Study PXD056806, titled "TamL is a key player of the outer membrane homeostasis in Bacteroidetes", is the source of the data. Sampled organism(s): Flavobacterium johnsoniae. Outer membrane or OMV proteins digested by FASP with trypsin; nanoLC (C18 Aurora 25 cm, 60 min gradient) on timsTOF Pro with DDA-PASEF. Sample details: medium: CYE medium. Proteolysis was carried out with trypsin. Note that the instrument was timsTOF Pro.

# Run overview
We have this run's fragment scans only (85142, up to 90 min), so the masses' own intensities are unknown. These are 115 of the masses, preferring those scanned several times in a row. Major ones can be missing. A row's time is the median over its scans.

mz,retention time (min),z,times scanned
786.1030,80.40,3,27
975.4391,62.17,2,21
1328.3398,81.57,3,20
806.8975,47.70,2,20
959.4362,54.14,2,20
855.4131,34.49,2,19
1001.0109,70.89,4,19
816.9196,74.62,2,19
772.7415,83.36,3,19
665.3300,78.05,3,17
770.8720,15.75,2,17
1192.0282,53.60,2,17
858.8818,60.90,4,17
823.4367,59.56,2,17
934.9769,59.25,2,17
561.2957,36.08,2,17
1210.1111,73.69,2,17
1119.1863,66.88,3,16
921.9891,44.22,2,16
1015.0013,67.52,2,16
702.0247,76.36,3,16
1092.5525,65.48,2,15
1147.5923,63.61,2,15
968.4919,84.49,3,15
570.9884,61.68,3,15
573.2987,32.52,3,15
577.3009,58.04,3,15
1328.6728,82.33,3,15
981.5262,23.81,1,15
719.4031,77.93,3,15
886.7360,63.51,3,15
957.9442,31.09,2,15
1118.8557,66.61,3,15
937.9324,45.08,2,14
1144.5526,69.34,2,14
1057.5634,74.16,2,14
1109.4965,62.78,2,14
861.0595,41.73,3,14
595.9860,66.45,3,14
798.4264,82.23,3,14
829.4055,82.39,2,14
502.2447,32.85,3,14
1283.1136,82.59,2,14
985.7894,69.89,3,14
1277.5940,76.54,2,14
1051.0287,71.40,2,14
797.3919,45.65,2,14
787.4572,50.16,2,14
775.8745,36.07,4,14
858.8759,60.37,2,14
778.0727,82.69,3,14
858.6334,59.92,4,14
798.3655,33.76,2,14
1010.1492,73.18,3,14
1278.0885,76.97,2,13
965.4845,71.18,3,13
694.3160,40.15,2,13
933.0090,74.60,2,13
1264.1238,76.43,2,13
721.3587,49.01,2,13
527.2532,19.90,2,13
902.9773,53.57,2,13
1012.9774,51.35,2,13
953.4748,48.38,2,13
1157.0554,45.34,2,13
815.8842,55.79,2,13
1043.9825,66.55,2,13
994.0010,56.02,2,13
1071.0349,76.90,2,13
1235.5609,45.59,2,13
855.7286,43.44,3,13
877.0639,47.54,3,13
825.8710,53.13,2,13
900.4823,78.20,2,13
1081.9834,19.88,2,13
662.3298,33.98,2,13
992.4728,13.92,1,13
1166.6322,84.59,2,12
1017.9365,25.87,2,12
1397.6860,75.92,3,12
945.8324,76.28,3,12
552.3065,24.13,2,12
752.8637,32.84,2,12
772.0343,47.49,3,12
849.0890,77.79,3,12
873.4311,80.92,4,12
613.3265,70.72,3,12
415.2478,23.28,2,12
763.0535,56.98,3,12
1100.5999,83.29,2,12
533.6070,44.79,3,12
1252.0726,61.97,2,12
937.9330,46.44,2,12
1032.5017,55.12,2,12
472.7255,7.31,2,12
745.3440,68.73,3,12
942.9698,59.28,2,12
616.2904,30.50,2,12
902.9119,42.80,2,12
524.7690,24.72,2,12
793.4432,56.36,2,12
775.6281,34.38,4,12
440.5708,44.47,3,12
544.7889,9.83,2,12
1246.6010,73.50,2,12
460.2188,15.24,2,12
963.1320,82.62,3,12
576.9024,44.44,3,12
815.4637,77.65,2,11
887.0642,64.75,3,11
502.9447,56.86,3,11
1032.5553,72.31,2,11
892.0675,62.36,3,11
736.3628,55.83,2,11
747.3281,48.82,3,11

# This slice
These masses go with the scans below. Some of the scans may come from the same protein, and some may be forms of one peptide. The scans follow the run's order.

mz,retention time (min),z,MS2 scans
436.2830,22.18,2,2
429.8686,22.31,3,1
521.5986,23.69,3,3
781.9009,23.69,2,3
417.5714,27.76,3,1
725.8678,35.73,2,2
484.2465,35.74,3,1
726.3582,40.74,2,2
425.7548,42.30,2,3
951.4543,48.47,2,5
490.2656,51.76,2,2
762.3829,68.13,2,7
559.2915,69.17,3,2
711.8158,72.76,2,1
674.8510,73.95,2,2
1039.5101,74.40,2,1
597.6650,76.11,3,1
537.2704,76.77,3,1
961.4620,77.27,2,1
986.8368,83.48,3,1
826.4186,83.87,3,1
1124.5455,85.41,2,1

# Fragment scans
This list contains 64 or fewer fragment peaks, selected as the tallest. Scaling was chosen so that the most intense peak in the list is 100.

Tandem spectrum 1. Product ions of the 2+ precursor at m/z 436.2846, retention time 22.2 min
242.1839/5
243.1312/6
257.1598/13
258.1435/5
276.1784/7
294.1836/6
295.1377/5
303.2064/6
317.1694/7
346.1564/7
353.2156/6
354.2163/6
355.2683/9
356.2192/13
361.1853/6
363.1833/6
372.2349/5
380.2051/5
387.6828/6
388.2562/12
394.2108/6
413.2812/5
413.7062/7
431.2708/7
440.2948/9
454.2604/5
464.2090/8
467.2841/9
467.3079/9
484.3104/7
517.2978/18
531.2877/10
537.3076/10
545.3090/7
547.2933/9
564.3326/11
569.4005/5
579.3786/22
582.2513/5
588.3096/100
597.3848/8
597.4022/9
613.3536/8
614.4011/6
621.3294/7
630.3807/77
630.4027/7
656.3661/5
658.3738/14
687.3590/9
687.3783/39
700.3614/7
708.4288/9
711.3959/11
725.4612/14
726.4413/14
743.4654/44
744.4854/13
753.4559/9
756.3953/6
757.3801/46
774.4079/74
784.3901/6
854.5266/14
Best hit: KLIELQK (85%)
Protein: DNA mismatch repair protein MutS domain protein (Fjoh_2709, A5FGE2)
Marked peaks:
b2	242.1839
y2-H2O	257.1598
y2-NH3	258.1435
b3	355.2683
internal LIE	356.2192
y6^2	372.2349
y3	388.2562
b4-NH3	467.2841
b4	484.3104
y4	517.2978
a5	569.4005
b5-H2O	579.3786
b5	597.4022
y5-NH3	613.3536
y5	630.3807
b6-NH3	708.4288
b6	725.4612
y6-NH3	726.4413
y6	743.4654

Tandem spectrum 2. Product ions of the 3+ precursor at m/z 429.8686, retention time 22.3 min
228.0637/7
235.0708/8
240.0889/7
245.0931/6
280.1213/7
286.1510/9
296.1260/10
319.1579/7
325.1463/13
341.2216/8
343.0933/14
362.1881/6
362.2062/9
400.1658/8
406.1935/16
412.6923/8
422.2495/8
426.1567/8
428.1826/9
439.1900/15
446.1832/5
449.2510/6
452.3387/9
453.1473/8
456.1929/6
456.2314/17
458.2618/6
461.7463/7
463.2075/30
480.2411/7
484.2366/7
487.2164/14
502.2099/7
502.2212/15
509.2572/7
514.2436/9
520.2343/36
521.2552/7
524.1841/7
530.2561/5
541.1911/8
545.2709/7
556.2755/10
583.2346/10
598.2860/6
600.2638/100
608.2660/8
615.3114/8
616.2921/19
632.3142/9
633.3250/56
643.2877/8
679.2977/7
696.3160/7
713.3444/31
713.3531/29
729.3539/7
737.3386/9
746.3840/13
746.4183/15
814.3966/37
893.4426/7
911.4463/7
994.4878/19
Best hit: NFDPTIHC[Carbamidomethyl]QR (99%)
Protein: GTP cyclohydrolase (SAMN05444388_105167, A0A1M5NY42)
Marked peaks:
b2-NH3	245.0931
y2-NH3	286.1510
internal HC[Carbamidomethyl]Q	426.1567
y3-NH3	446.1832
internal PTIH	449.2510
b4-H2O	456.1929
y7^2	456.2314
y3	463.2075
y4-NH3	583.2346
y4	600.2638
y5-NH3	696.3160
y5	713.3531
internal PTIHC[Carbamidomethyl]Q	737.3386
y6	814.3966
y7-H2O	893.4426
y7	911.4463

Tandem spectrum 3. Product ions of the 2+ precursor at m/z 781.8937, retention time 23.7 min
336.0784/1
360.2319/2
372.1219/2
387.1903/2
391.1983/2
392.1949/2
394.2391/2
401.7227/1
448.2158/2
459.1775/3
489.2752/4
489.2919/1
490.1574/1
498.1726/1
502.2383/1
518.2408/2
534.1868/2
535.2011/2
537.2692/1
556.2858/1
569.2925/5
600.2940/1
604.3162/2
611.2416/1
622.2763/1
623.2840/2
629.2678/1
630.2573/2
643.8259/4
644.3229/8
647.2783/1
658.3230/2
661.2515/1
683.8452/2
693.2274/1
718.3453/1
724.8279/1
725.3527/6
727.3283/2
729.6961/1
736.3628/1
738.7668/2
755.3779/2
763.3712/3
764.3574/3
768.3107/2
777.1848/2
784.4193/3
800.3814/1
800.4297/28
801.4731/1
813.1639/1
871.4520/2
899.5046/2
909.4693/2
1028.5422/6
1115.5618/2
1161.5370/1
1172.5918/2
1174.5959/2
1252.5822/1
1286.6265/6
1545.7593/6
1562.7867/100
Best hit: LYNGSEVPVDEKGR (99%)
Protein: Enoyl-[acyl-carrier-protein] reductase [NADH] (fabV, A5FE91)
Marked peaks:
y3	360.2319
b3	391.1983
b4	448.2158
y4	489.2752
internal PVDEK	569.2925
y5	604.3162
y12^2	643.8259
b6-NH3	647.2783
y13^2	725.3527
b7	763.3712
y7	800.4297
y8	899.5046
y9	1028.5422
y10	1115.5618
y11	1172.5918
y12	1286.6265
parent	1562.7867

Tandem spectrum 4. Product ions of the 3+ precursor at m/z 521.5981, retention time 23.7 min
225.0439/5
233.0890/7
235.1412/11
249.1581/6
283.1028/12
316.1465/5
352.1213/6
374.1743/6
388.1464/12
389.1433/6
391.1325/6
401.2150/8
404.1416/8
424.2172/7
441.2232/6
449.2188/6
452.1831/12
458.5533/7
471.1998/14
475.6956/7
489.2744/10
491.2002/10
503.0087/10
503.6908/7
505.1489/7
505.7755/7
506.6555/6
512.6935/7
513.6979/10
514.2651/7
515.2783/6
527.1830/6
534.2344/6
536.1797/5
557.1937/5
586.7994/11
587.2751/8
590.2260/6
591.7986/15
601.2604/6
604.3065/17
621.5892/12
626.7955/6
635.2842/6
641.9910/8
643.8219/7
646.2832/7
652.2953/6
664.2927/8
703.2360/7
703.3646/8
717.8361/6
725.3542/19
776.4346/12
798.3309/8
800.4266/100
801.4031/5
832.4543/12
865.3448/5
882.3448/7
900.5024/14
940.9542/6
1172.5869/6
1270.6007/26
Same neutral mass as scan 3, in a different charge state and at about the same time. Shared peaks include that scan's y4, y5, y7, y11, y12^2 and y13^2.
Best hit: LYNGSEVPVDEKGR (99%)
Protein: Enoyl-[acyl-carrier-protein] reductase [NADH] (fabV, A5FE91)
Marked peaks:
a2	249.1581
b3-NH3	374.1743
internal NGSE	388.1464
y4	489.2744
y11^2	586.7994
y5-NH3	587.2751
y5	604.3065
y12^2	643.8219
b6-H2O	646.2832
b6	664.2927
y6	703.3646
y13^2	725.3542
y7	800.4266
y11	1172.5869

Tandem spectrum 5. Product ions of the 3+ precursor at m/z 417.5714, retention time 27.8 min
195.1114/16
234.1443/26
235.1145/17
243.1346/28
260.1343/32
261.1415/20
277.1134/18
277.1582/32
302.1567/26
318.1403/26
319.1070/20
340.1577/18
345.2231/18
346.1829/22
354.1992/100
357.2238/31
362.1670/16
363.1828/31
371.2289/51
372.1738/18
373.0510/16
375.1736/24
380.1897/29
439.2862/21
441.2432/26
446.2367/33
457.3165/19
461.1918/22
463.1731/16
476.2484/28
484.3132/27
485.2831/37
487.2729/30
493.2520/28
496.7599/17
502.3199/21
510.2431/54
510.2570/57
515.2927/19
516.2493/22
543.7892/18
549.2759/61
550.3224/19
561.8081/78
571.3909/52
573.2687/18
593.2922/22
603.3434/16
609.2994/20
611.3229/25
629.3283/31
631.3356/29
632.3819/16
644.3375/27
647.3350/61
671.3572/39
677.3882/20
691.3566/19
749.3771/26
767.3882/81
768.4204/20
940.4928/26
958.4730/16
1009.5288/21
Best hit: KIELEKFESK (99%)
Protein: DNA mismatch repair protein MutS domain protein (Fjoh_2709, A5FGE2)
Marked peaks:
y2	234.1443
b3-NH3	354.1992
y3	363.1828
b3	371.2289
internal ELE	372.1738
b4	484.3132
y8-NH3^2	496.7599
y4	510.2570
b9-H2O^2	543.7892
y9^2	561.8081
y6-H2O	749.3771
y6	767.3882
y8	1009.5288

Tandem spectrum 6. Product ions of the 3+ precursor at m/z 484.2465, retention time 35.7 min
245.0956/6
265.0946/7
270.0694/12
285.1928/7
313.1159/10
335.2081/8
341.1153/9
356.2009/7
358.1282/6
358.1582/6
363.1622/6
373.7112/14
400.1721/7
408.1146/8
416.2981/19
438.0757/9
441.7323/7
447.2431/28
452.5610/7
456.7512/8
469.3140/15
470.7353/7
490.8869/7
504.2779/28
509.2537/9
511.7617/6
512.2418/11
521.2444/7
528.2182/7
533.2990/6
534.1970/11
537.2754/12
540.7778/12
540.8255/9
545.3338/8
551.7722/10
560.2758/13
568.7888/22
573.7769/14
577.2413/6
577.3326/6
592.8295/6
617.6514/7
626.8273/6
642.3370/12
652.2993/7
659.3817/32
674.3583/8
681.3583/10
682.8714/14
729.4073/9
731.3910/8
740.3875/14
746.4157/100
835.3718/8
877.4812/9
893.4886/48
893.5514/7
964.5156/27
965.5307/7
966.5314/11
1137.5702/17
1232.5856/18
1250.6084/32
Best hit: SINGDAFSNEIKR (99%)
Protein: Enoyl-[acyl-carrier-protein] reductase [NADH] (fabV, A5FE91)
Marked peaks:
y6^2	373.7112
y3	416.2981
y7^2	447.2431
y4	545.3338
y10-NH3^2	560.2758
y10^2	568.7888
y5	659.3817
y6	746.4157
y7	893.4886
y8	964.5156
y11-H2O	1232.5856
y11	1250.6084

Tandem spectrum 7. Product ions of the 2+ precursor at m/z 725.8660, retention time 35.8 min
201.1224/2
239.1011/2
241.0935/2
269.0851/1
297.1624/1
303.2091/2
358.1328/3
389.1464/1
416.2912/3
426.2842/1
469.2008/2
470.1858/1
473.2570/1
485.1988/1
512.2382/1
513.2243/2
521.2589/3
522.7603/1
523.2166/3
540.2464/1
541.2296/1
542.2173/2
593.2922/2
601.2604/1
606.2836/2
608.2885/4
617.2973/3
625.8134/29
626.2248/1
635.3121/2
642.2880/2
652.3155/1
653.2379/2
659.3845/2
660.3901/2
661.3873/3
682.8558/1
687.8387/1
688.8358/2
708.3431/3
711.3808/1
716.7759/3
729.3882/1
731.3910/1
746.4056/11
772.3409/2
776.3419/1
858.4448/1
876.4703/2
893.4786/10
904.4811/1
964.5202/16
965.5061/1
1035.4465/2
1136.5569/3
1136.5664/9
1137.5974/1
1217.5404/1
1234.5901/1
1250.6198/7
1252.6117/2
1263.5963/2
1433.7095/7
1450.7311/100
Same neutral mass as scan 6, at another charge and at about the same time. Shared peaks include scan 6's y3, y5, y6, y7, y8 and y11.
Best hit: SINGDAFSNEIKR (99%)
Protein: Enoyl-[acyl-carrier-protein] reductase [NADH] (fabV, A5FE91)
Marked peaks:
b2	201.1224
y2	303.2091
internal NGDA	358.1328
y3	416.2912
b5-H2O	469.2008
b5-NH3	470.1858
b6-H2O	540.2464
b6-NH3	541.2296
y11-NH3^2	617.2973
y11^2	625.8134
y5	659.3845
y6-NH3	729.3882
y6	746.4056
y7-NH3	876.4703
y7	893.4786
y8	964.5202
b10	1035.4465
y10	1136.5664
y11	1250.6198
parent	1450.7311

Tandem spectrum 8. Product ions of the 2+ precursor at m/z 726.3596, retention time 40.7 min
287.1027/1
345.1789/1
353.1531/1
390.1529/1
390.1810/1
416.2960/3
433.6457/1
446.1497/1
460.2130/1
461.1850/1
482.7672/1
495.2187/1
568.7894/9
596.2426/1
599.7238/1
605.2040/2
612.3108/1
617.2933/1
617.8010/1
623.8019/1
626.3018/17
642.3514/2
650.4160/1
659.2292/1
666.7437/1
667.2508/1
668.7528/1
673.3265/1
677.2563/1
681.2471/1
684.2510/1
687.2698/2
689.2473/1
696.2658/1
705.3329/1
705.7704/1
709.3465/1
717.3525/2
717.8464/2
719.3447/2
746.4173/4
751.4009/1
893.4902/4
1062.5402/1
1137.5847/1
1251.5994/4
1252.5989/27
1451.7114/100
Compared with scan 6, this peptide measures about 0.99 Da heavier. Recurring here: that scan's y3, y6, y7 and y10^2. Moved by the same mass: scan 6's y11 to 1251.5994.
Best hit: SIN[Deamidated]GDAFSNEIKR (99%)
Protein: Enoyl-[acyl-carrier-protein] reductase [NADH] (fabV, A5FE91)
Marked peaks:
y3	416.2960
y8^2	482.7672
y10^2	568.7894
y11-H2O^2	617.2933
y11^2	626.3018
y5-NH3	642.3514
parent-H2O^2	717.3525
parent-NH3^2	717.8464
y6	746.4173
y7	893.4902
y9-NH3	1062.5402
y11	1251.5994
parent	1451.7114

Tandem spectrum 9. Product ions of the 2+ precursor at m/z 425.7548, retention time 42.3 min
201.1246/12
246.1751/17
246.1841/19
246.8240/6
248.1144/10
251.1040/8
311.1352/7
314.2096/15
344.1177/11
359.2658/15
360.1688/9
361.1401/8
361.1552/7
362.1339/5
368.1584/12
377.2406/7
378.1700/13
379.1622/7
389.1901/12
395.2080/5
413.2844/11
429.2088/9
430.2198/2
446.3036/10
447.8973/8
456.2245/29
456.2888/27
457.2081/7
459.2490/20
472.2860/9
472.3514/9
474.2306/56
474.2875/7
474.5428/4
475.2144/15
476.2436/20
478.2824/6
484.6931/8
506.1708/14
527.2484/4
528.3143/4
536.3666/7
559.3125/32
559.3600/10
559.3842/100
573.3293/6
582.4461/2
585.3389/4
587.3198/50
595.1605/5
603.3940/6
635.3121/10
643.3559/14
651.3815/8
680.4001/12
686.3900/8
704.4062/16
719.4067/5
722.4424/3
Best hit: QYSLLVK (99%)
Protein: DNA mismatch repair protein MutS domain protein (Fjoh_2709, A5FGE2)
Marked peaks:
y2	246.1841
internal SLL	314.2096
y3	359.2658
b3-H2O	361.1552
b3-NH3	362.1339
b3	379.1622
y4	472.3514
b4-H2O	474.2306
b4-NH3	475.2144
y5	559.3842
b5-H2O	587.3198
b6-H2O	686.3900
b6	704.4062
y6	722.4424

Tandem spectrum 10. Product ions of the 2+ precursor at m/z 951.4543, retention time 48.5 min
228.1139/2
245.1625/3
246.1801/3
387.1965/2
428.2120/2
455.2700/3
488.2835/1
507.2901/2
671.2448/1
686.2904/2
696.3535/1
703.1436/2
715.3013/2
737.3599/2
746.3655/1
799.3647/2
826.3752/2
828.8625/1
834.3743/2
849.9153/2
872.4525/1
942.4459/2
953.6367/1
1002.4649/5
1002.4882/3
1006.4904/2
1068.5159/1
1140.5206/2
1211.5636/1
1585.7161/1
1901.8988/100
Best hit: GFIC[Carbamidomethyl]LTAHPAGC[Carbamidomethyl]EQNVK (90%)
Protein: Enoyl-[acyl-carrier-protein] reductase [NADH] (fabV, A5FE91)
Marked peaks:
y2	246.1801
y4	488.2835
b15^2	828.8625
y7	834.3743
parent-H2O^2	942.4459
y9	1002.4649
b10	1068.5159
parent	1901.8988

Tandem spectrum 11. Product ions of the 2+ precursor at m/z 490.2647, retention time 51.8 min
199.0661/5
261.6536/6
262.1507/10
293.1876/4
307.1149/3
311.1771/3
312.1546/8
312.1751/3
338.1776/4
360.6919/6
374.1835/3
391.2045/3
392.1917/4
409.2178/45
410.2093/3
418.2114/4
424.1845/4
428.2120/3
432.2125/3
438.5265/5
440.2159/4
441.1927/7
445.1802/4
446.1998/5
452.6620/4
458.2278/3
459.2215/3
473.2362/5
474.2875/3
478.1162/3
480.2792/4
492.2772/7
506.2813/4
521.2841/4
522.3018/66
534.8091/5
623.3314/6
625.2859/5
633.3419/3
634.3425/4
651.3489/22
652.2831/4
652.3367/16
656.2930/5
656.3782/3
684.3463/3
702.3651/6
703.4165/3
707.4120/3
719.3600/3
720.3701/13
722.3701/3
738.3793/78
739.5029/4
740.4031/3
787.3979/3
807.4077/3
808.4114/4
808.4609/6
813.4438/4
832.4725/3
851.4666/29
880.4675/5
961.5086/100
Best hit: QLSELFSR (99%)
Protein: DNA mismatch repair protein MutS domain protein (Fjoh_2709, A5FGE2)
Marked peaks:
y4^2	261.6536
y2	262.1507
b3-H2O	311.1771
b3-NH3	312.1546
y6-H2O^2	360.6919
y3-H2O	391.2045
y3-NH3	392.1917
y3	409.2178
b4-H2O	440.2159
b4-NH3	441.1927
b4	458.2278
y4	522.3018
y5-H2O	633.3419
y5	651.3489
y6-H2O	720.3701
y6	738.3793
b7-H2O	787.3979
y7	851.4666

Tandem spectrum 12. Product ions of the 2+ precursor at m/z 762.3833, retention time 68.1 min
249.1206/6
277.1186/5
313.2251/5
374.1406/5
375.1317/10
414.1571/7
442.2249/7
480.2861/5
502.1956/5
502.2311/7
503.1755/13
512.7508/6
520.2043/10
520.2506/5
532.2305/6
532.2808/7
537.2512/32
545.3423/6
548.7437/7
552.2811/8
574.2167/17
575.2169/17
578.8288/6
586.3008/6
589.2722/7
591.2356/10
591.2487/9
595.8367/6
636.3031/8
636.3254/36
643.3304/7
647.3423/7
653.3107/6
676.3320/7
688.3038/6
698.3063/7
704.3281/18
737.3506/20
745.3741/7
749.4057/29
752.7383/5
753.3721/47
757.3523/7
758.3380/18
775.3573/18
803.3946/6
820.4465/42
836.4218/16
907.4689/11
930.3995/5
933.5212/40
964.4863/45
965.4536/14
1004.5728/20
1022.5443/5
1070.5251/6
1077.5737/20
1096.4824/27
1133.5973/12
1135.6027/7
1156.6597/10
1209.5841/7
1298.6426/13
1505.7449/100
Best hit: QDFEALAIVSTDSK (99%)
Protein: DNA mismatch repair protein MutS domain protein (Fjoh_2709, A5FGE2)
Marked peaks:
internal FE	277.1186
b3-NH3	374.1406
b4-H2O	502.1956
b4-NH3	503.1755
b4	520.2043
y5	537.2512
b5-NH3	574.2167
b5	591.2356
y6	636.3254
a6	676.3320
b6	704.3281
y7	749.4057
parent-H2O^2	753.3721
b7-H2O	757.3523
b7-NH3	758.3380
b7	775.3573
y8	820.4465
y9	933.5212
y10	1004.5728
y11	1133.5973
Apparently also in the isolation window: GHLDNISNNMLIGAVNAYNQK [z=3] - y4 552.2811, y7 836.4218, y8 907.4689, y9 964.4863, y10 1077.5737, b10 1096.4824

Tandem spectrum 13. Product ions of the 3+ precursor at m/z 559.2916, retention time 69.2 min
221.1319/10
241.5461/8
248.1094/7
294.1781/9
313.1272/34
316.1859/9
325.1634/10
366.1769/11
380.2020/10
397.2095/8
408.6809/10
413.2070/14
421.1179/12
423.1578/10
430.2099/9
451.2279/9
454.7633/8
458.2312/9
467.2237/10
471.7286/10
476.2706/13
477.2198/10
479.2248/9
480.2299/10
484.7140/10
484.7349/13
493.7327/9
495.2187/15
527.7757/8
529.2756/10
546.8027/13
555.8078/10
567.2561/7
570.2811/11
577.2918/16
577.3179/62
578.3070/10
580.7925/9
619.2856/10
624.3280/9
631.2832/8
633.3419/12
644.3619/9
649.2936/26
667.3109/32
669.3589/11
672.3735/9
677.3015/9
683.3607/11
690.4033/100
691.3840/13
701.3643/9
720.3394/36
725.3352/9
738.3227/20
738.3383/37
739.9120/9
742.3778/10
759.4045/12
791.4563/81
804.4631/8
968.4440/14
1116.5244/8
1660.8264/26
Best hit: DHLEATAFTITDTLK (99%)
Protein: Enoyl-[acyl-carrier-protein] reductase [NADH] (fabV, A5FE91)
Marked peaks:
internal TIT	316.1859
b3	366.1769
internal HLEA	451.2279
a4	467.2237
y4	476.2706
b9^2	493.7327
b4	495.2187
y10-H2O^2	546.8027
y10^2	555.8078
y5	577.3179
b6-H2O	649.2936
b6	667.3109
y6	690.4033
b7	738.3383
y7	791.4563
b9-H2O	968.4440

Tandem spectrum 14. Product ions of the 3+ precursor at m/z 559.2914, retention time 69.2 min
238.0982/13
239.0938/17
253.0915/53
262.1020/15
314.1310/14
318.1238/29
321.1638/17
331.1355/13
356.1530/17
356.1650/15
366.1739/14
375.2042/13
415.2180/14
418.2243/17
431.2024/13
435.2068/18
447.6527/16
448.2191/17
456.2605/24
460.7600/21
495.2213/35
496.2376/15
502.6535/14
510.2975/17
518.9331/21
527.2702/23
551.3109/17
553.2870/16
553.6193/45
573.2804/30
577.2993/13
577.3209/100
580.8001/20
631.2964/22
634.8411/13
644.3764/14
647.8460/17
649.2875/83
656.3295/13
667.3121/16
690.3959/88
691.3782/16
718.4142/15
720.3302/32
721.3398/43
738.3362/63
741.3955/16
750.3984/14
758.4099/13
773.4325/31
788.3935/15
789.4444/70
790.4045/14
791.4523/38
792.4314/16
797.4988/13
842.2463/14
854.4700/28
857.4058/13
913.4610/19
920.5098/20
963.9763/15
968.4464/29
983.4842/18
The same precursor as scan 13 and at about the same time. The peaks in common include that scan's b3, b4, b6, b7, y5, y6 and y7.
Best hit: DHLEATAFTITDTLK (99%)
Protein: Enoyl-[acyl-carrier-protein] reductase [NADH] (fabV, A5FE91)
Marked peaks:
b2	253.0915
b3	366.1739
internal LEAT	415.2180
y8-H2O^2	460.7600
b4	495.2213
parent-H2O^3	553.2870
parent-NH3^3	553.6193
y5	577.3209
b6-H2O	649.2875
b6	667.3121
y6	690.3959
b7-H2O	720.3302
b7	738.3362
y7-H2O	773.4325
y7	791.4523
y8-H2O	920.5098
b9-H2O	968.4464

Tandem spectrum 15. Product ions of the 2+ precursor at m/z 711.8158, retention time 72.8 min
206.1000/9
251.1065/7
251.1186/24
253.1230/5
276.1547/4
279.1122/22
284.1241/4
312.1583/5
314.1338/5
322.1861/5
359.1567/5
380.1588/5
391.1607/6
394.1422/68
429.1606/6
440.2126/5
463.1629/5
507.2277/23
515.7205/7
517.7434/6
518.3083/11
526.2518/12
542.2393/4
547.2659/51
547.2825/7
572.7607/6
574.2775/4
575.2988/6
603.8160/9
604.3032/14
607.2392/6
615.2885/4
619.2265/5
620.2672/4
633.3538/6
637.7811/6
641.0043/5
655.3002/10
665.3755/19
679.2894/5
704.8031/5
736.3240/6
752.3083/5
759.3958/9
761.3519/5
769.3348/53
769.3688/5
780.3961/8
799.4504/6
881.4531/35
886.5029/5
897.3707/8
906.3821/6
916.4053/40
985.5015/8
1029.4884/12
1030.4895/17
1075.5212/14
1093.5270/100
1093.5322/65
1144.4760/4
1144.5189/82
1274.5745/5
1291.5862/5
Best hit: MFDLFNESYEK (99%)
Protein: GTP cyclohydrolase (SAMN05444388_105167, A0A1M5NY42)
Marked peaks:
a2	251.1186
y2	276.1547
b2	279.1122
internal FNE	391.1607
b3	394.1422
b4	507.2277
y4	526.2518
y9^2	572.7607
y10-NH3^2	637.7811
y5	655.3002
y6-NH3	752.3083
y6	769.3348
b7	897.3707
y7	916.4053
y8	1029.4884
y9	1144.5189
y10-NH3	1274.5745
y10	1291.5862
Apparently also in the isolation window: TDIPDTDFPVFR [z=2] - y2 322.1861, y4 518.3083, y5 665.3755, y7 881.4531, y9 1093.5322

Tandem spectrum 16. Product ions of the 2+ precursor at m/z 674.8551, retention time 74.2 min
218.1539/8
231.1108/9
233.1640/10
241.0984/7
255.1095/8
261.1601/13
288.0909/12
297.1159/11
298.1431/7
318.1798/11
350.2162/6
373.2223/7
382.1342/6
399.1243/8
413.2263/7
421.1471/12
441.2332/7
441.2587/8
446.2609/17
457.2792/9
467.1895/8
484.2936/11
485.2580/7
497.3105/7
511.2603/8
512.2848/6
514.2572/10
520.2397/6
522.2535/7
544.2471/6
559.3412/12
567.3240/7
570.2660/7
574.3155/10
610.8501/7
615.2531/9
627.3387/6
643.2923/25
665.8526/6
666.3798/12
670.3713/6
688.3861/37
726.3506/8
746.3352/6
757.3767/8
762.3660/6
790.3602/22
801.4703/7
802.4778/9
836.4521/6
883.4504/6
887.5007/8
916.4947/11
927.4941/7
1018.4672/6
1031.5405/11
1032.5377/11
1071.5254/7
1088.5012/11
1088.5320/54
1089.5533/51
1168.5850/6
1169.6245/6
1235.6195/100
Best hit: IFGDDLEILDAK (99%)
Protein: Cobalt-zinc-cadmium resistance protein CzcA (SAMN05444388_104237, A0A1M5MNE7)
Marked peaks:
y2	218.1539
a2	233.1640
b2	261.1601
b3	318.1798
y4	446.2609
y5	559.3412
parent-H2O^2	665.8526
y6-H2O	670.3713
y6	688.3861
a7	762.3660
b7	790.3602
y7	801.4703
y8	916.4947
y9	1031.5405
y9+i	1032.5377
y10-NH3	1071.5254
y10	1088.5320
y11	1235.6195

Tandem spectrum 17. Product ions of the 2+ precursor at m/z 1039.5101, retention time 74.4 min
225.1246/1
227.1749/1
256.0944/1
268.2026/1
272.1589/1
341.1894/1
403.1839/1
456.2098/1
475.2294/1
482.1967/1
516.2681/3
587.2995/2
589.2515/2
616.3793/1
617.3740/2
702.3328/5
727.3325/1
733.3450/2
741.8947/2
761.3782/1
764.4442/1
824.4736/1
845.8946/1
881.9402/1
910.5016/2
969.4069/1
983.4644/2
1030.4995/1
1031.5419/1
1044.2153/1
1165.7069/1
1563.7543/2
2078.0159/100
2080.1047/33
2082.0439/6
Best hit: LSDSLADSESYFFAEIKR (90%)
Protein: DNA mismatch repair protein MutS domain protein (Fjoh_2709, A5FGE2)
Marked peaks:
b4	403.1839
b5	516.2681
b6	587.2995
y5	616.3793
b7	702.3328
y15^2	881.9402
parent-H2O^2	1030.4995
parent	2078.0159

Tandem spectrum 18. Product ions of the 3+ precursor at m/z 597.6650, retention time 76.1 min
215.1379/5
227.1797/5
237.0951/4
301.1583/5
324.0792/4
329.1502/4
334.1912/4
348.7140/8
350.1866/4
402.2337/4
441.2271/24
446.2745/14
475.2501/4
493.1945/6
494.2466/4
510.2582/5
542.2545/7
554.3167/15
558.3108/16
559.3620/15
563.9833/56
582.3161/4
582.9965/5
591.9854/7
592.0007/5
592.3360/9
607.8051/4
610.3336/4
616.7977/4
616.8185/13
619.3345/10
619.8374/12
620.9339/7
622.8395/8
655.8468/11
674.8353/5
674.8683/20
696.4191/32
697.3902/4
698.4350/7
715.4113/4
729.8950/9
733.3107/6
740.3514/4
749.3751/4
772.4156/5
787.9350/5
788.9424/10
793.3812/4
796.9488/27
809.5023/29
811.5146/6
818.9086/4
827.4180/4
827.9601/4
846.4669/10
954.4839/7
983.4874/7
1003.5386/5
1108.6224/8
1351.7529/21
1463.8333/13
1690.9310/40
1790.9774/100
Best hit: TPELLENNAIHLLWK (99%)
Protein: GTP cyclohydrolase (SAMN05444388_105167, A0A1M5NY42)
Marked peaks:
y5^2	348.7140
b4	441.2271
y3	446.2745
b5	554.3167
y4	559.3620
y14^3	563.9833
internal PELLE	582.3161
parent-NH3^3	591.9854
b11-H2O^2	607.8051
y10-H2O^2	610.3336
b11^2	616.8185
y10^2	619.3345
y10^2+i	619.8374
y5	696.4191
b13^2	729.8950
y13-H2O^2	787.9350
y13^2	796.9488
y6	809.5023
y9	1108.6224
y12	1463.8333
parent	1790.9774

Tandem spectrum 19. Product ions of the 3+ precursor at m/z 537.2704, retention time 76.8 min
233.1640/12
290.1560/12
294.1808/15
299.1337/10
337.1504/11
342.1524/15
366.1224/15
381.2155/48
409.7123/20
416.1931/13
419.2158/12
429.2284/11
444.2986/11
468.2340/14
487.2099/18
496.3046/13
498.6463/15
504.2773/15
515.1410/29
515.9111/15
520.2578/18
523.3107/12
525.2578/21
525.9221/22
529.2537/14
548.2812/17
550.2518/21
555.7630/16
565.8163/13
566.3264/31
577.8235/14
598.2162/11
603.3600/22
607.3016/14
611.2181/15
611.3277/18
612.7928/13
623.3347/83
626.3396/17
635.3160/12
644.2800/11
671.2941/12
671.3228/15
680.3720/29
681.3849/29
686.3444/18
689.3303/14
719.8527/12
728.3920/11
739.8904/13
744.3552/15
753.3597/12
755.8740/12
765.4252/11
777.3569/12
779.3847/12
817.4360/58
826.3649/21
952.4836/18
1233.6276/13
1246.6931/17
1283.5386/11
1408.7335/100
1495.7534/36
Best hit: NSYDSLIHWISFK (99%)
Protein: DNA mismatch repair protein MutS domain protein (Fjoh_2709, A5FGE2)
Marked peaks:
y2	294.1808
a3	337.1504
y3	381.2155
b9-NH3^2	550.2518
y9^2	565.8163
y10^2	623.3347
y5	680.3720
y6	817.4360
y11	1408.7335
y12	1495.7534

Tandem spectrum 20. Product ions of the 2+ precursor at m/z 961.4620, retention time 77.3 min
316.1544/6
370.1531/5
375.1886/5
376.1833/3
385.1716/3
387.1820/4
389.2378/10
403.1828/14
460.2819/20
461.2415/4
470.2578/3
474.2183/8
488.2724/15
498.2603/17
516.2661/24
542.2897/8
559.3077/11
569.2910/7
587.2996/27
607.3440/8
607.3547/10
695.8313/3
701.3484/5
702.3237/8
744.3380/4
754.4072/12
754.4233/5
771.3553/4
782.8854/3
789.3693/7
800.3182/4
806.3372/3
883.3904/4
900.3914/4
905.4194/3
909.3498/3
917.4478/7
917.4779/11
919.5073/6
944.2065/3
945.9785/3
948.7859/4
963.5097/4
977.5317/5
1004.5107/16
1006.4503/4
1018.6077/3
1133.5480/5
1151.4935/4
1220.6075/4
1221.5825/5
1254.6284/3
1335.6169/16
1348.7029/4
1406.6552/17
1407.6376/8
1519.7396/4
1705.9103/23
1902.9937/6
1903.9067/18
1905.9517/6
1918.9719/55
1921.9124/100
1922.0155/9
Against scan 17, this peptide measures about 156.10 Da lighter. Recurring here: scan 17's b4, b5, b6 and b7. Shifted by that mass: scan 17's y5 to 460.2819 (y4 here).
Best hit: LSDSLADSESYFFAEIK (99%)
Protein: DNA mismatch repair protein MutS domain protein (Fjoh_2709, A5FGE2)
Marked peaks:
b3	316.1544
a4	375.1886
b4-H2O	385.1716
y3	389.2378
b4	403.1828
y4	460.2819
internal FAEI	461.2415
a5	488.2724
b5-H2O	498.2603
b5	516.2661
a6	559.3077
b6-H2O	569.2910
b6	587.2996
y5	607.3440
b7	702.3237
y6	754.4072
b8-H2O	771.3553
b8	789.3693
b9-H2O	900.3914
y7	917.4779
y8	1004.5107
y9	1133.5480
y10	1220.6075
y11	1335.6169
y12	1406.6552
y13	1519.7396
parent	1921.9124

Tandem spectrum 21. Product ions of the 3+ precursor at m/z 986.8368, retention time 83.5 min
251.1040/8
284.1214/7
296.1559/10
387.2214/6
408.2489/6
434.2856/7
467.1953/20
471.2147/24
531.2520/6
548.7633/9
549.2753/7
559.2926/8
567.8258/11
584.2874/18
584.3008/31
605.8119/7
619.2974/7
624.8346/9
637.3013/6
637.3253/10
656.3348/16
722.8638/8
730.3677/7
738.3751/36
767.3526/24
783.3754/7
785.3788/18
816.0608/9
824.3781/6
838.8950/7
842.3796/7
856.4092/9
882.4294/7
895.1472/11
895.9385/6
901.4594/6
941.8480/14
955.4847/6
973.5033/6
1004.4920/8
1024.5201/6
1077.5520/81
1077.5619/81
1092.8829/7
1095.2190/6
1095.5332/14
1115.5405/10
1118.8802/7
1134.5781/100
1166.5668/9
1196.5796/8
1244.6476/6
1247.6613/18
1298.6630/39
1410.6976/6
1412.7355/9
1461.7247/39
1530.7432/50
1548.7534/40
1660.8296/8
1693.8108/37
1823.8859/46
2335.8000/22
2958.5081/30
Best hit: NENLLAEGATTIAYSYIGPELTEAVYR (90%)
Protein: Enoyl-[acyl-carrier-protein] reductase [NADH] (fabV, A5FE91)
Marked peaks:
internal YS	251.1040
internal GPE	284.1214
internal ATTI	387.2214
b4	471.2147
b5	584.3008
y5	637.3253
y6	738.3751
b7-NH3	767.3526
b8-NH3	824.3781
y17^2	973.5033
y9	1077.5619
y10	1134.5781
y23^2	1244.6476
y11	1247.6613
b13	1298.6630
b14	1461.7247
b15-H2O	1530.7432
b15	1548.7534
y14	1660.8296
b16-H2O	1693.8108

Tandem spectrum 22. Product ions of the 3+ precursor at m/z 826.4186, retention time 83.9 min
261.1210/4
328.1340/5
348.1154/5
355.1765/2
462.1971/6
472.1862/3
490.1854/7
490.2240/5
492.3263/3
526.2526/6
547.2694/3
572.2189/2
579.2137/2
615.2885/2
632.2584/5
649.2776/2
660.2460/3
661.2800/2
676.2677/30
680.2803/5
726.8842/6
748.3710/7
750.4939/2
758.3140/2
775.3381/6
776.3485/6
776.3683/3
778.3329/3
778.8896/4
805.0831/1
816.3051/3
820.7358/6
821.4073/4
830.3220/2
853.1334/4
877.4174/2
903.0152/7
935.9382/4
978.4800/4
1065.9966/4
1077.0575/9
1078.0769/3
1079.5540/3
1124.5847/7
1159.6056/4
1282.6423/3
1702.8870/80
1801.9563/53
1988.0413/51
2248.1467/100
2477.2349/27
Best hit: DNPYWVPPIIADELESFDKTK (60%)
Protein: GTP cyclohydrolase (SAMN05444388_105167, A0A1M5NY42), if the peptide is right
Marked peaks:
internal PY	261.1210
a4	462.1971
b4-H2O	472.1862
b4	490.1854
b5	676.2677
b6-NH3	758.3140
b6	775.3381
b6+i	776.3485
parent-NH3^3	820.7358
y19^2	1124.5847
y15	1702.8870
y16	1801.9563
y17	1988.0413
y19	2248.1467

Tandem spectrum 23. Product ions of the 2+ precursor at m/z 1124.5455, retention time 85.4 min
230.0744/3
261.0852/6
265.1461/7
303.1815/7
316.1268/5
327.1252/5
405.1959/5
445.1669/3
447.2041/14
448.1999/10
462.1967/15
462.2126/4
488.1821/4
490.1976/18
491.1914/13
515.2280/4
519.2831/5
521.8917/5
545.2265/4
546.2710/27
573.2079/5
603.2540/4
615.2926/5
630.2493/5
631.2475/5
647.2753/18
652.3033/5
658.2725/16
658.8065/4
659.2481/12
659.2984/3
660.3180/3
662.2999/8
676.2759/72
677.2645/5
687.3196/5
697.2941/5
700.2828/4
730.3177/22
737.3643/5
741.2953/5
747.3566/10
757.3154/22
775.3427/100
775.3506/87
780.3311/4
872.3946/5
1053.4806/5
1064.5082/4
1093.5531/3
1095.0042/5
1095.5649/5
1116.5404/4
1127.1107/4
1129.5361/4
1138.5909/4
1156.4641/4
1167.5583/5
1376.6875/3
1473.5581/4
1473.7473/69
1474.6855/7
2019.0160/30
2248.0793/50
Best hit: DNPYWVPPIIADELESFDK (90%)
Protein: GTP cyclohydrolase (SAMN05444388_105167, A0A1M5NY42)
Marked peaks:
b2	230.0744
b3	327.1252
internal PYW	447.2041
a4	462.1967
b4	490.1976
internal PYWV	546.2710
b5-H2O	658.2725
b5-NH3	659.2481
b5	676.2759
y13^2	737.3643
b6-H2O	757.3154
b6	775.3427
b7	872.3946
y9	1053.4806
b9-H2O	1064.5082
y12	1376.6875
y13	1473.7473
y17	2019.0160
parent	2248.0793

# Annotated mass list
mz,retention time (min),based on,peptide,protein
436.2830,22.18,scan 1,KLIELQK,DNA mismatch repair protein MutS domain protein (A5FGE2)
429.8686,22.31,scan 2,NFDPTIHC[Carbamidomethyl]QR,GTP cyclohydrolase (A0A1M5NY42)
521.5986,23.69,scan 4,LYNGSEVPVDEKGR,fabV
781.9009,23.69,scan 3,LYNGSEVPVDEKGR,fabV
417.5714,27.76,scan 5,KIELEKFESK,DNA mismatch repair protein MutS domain protein (A5FGE2)
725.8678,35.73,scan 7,SINGDAFSNEIKR,fabV
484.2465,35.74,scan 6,SINGDAFSNEIKR,fabV
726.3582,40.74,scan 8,SIN[Deamidated]GDAFSNEIKR,fabV
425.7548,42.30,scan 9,QYSLLVK,DNA mismatch repair protein MutS domain protein (A5FGE2)
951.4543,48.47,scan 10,GFIC[Carbamidomethyl]LTAHPAGC[Carbamidomethyl]EQNVK,fabV
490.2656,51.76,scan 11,QLSELFSR,DNA mismatch repair protein MutS domain protein (A5FGE2)
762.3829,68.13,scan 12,QDFEALAIVSTDSK,DNA mismatch repair protein MutS domain protein (A5FGE2)
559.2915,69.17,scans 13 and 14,DHLEATAFTITDTLK,fabV
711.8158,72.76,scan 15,MFDLFNESYEK,GTP cyclohydrolase (A0A1M5NY42)
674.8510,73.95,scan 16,IFGDDLEILDAK,Cobalt-zinc-cadmium resistance protein CzcA (A0A1M5MNE7)
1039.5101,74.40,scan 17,LSDSLADSESYFFAEIKR,DNA mismatch repair protein MutS domain protein (A5FGE2)
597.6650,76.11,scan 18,TPELLENNAIHLLWK,GTP cyclohydrolase (A0A1M5NY42)
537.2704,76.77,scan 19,NSYDSLIHWISFK,DNA mismatch repair protein MutS domain protein (A5FGE2)
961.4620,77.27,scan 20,LSDSLADSESYFFAEIK,DNA mismatch repair protein MutS domain protein (A5FGE2)
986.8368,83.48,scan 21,NENLLAEGATTIAYSYIGPELTEAVYR,fabV
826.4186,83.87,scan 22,DNPYWVPPIIADELESFDKTK (uncertain),"GTP cyclohydrolase (A0A1M5NY42), if the peptide is right"
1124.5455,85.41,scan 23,DNPYWVPPIIADELESFDK,GTP cyclohydrolase (A0A1M5NY42)

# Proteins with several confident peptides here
- Scans 1, 5, 9, 11, 12, 17, 19 and 20: 8 peptides of DNA mismatch repair protein MutS domain protein (Fjoh_2709, A5FGE2). These scans cover residues 172-198, 270-293, 308-315 and 466-483 of its 590 residues.
- Scans 2, 15, 18 and 23: 4 peptides of GTP cyclohydrolase (SAMN05444388_105167, A0A1M5NY42). These scans cover residues 26-44, 215-225 and 341-365 of its 372 residues. Scan 22 may belong here too.
- Scans 3, 4, 6, 7, 8, 10, 13, 14 and 21: 5 peptides of Enoyl-[acyl-carrier-protein] reductase [NADH] (fabV, A5FE91). These scans cover residues 9-25, 106-118, 209-235, 244-258 and 315-328 of its 396 residues.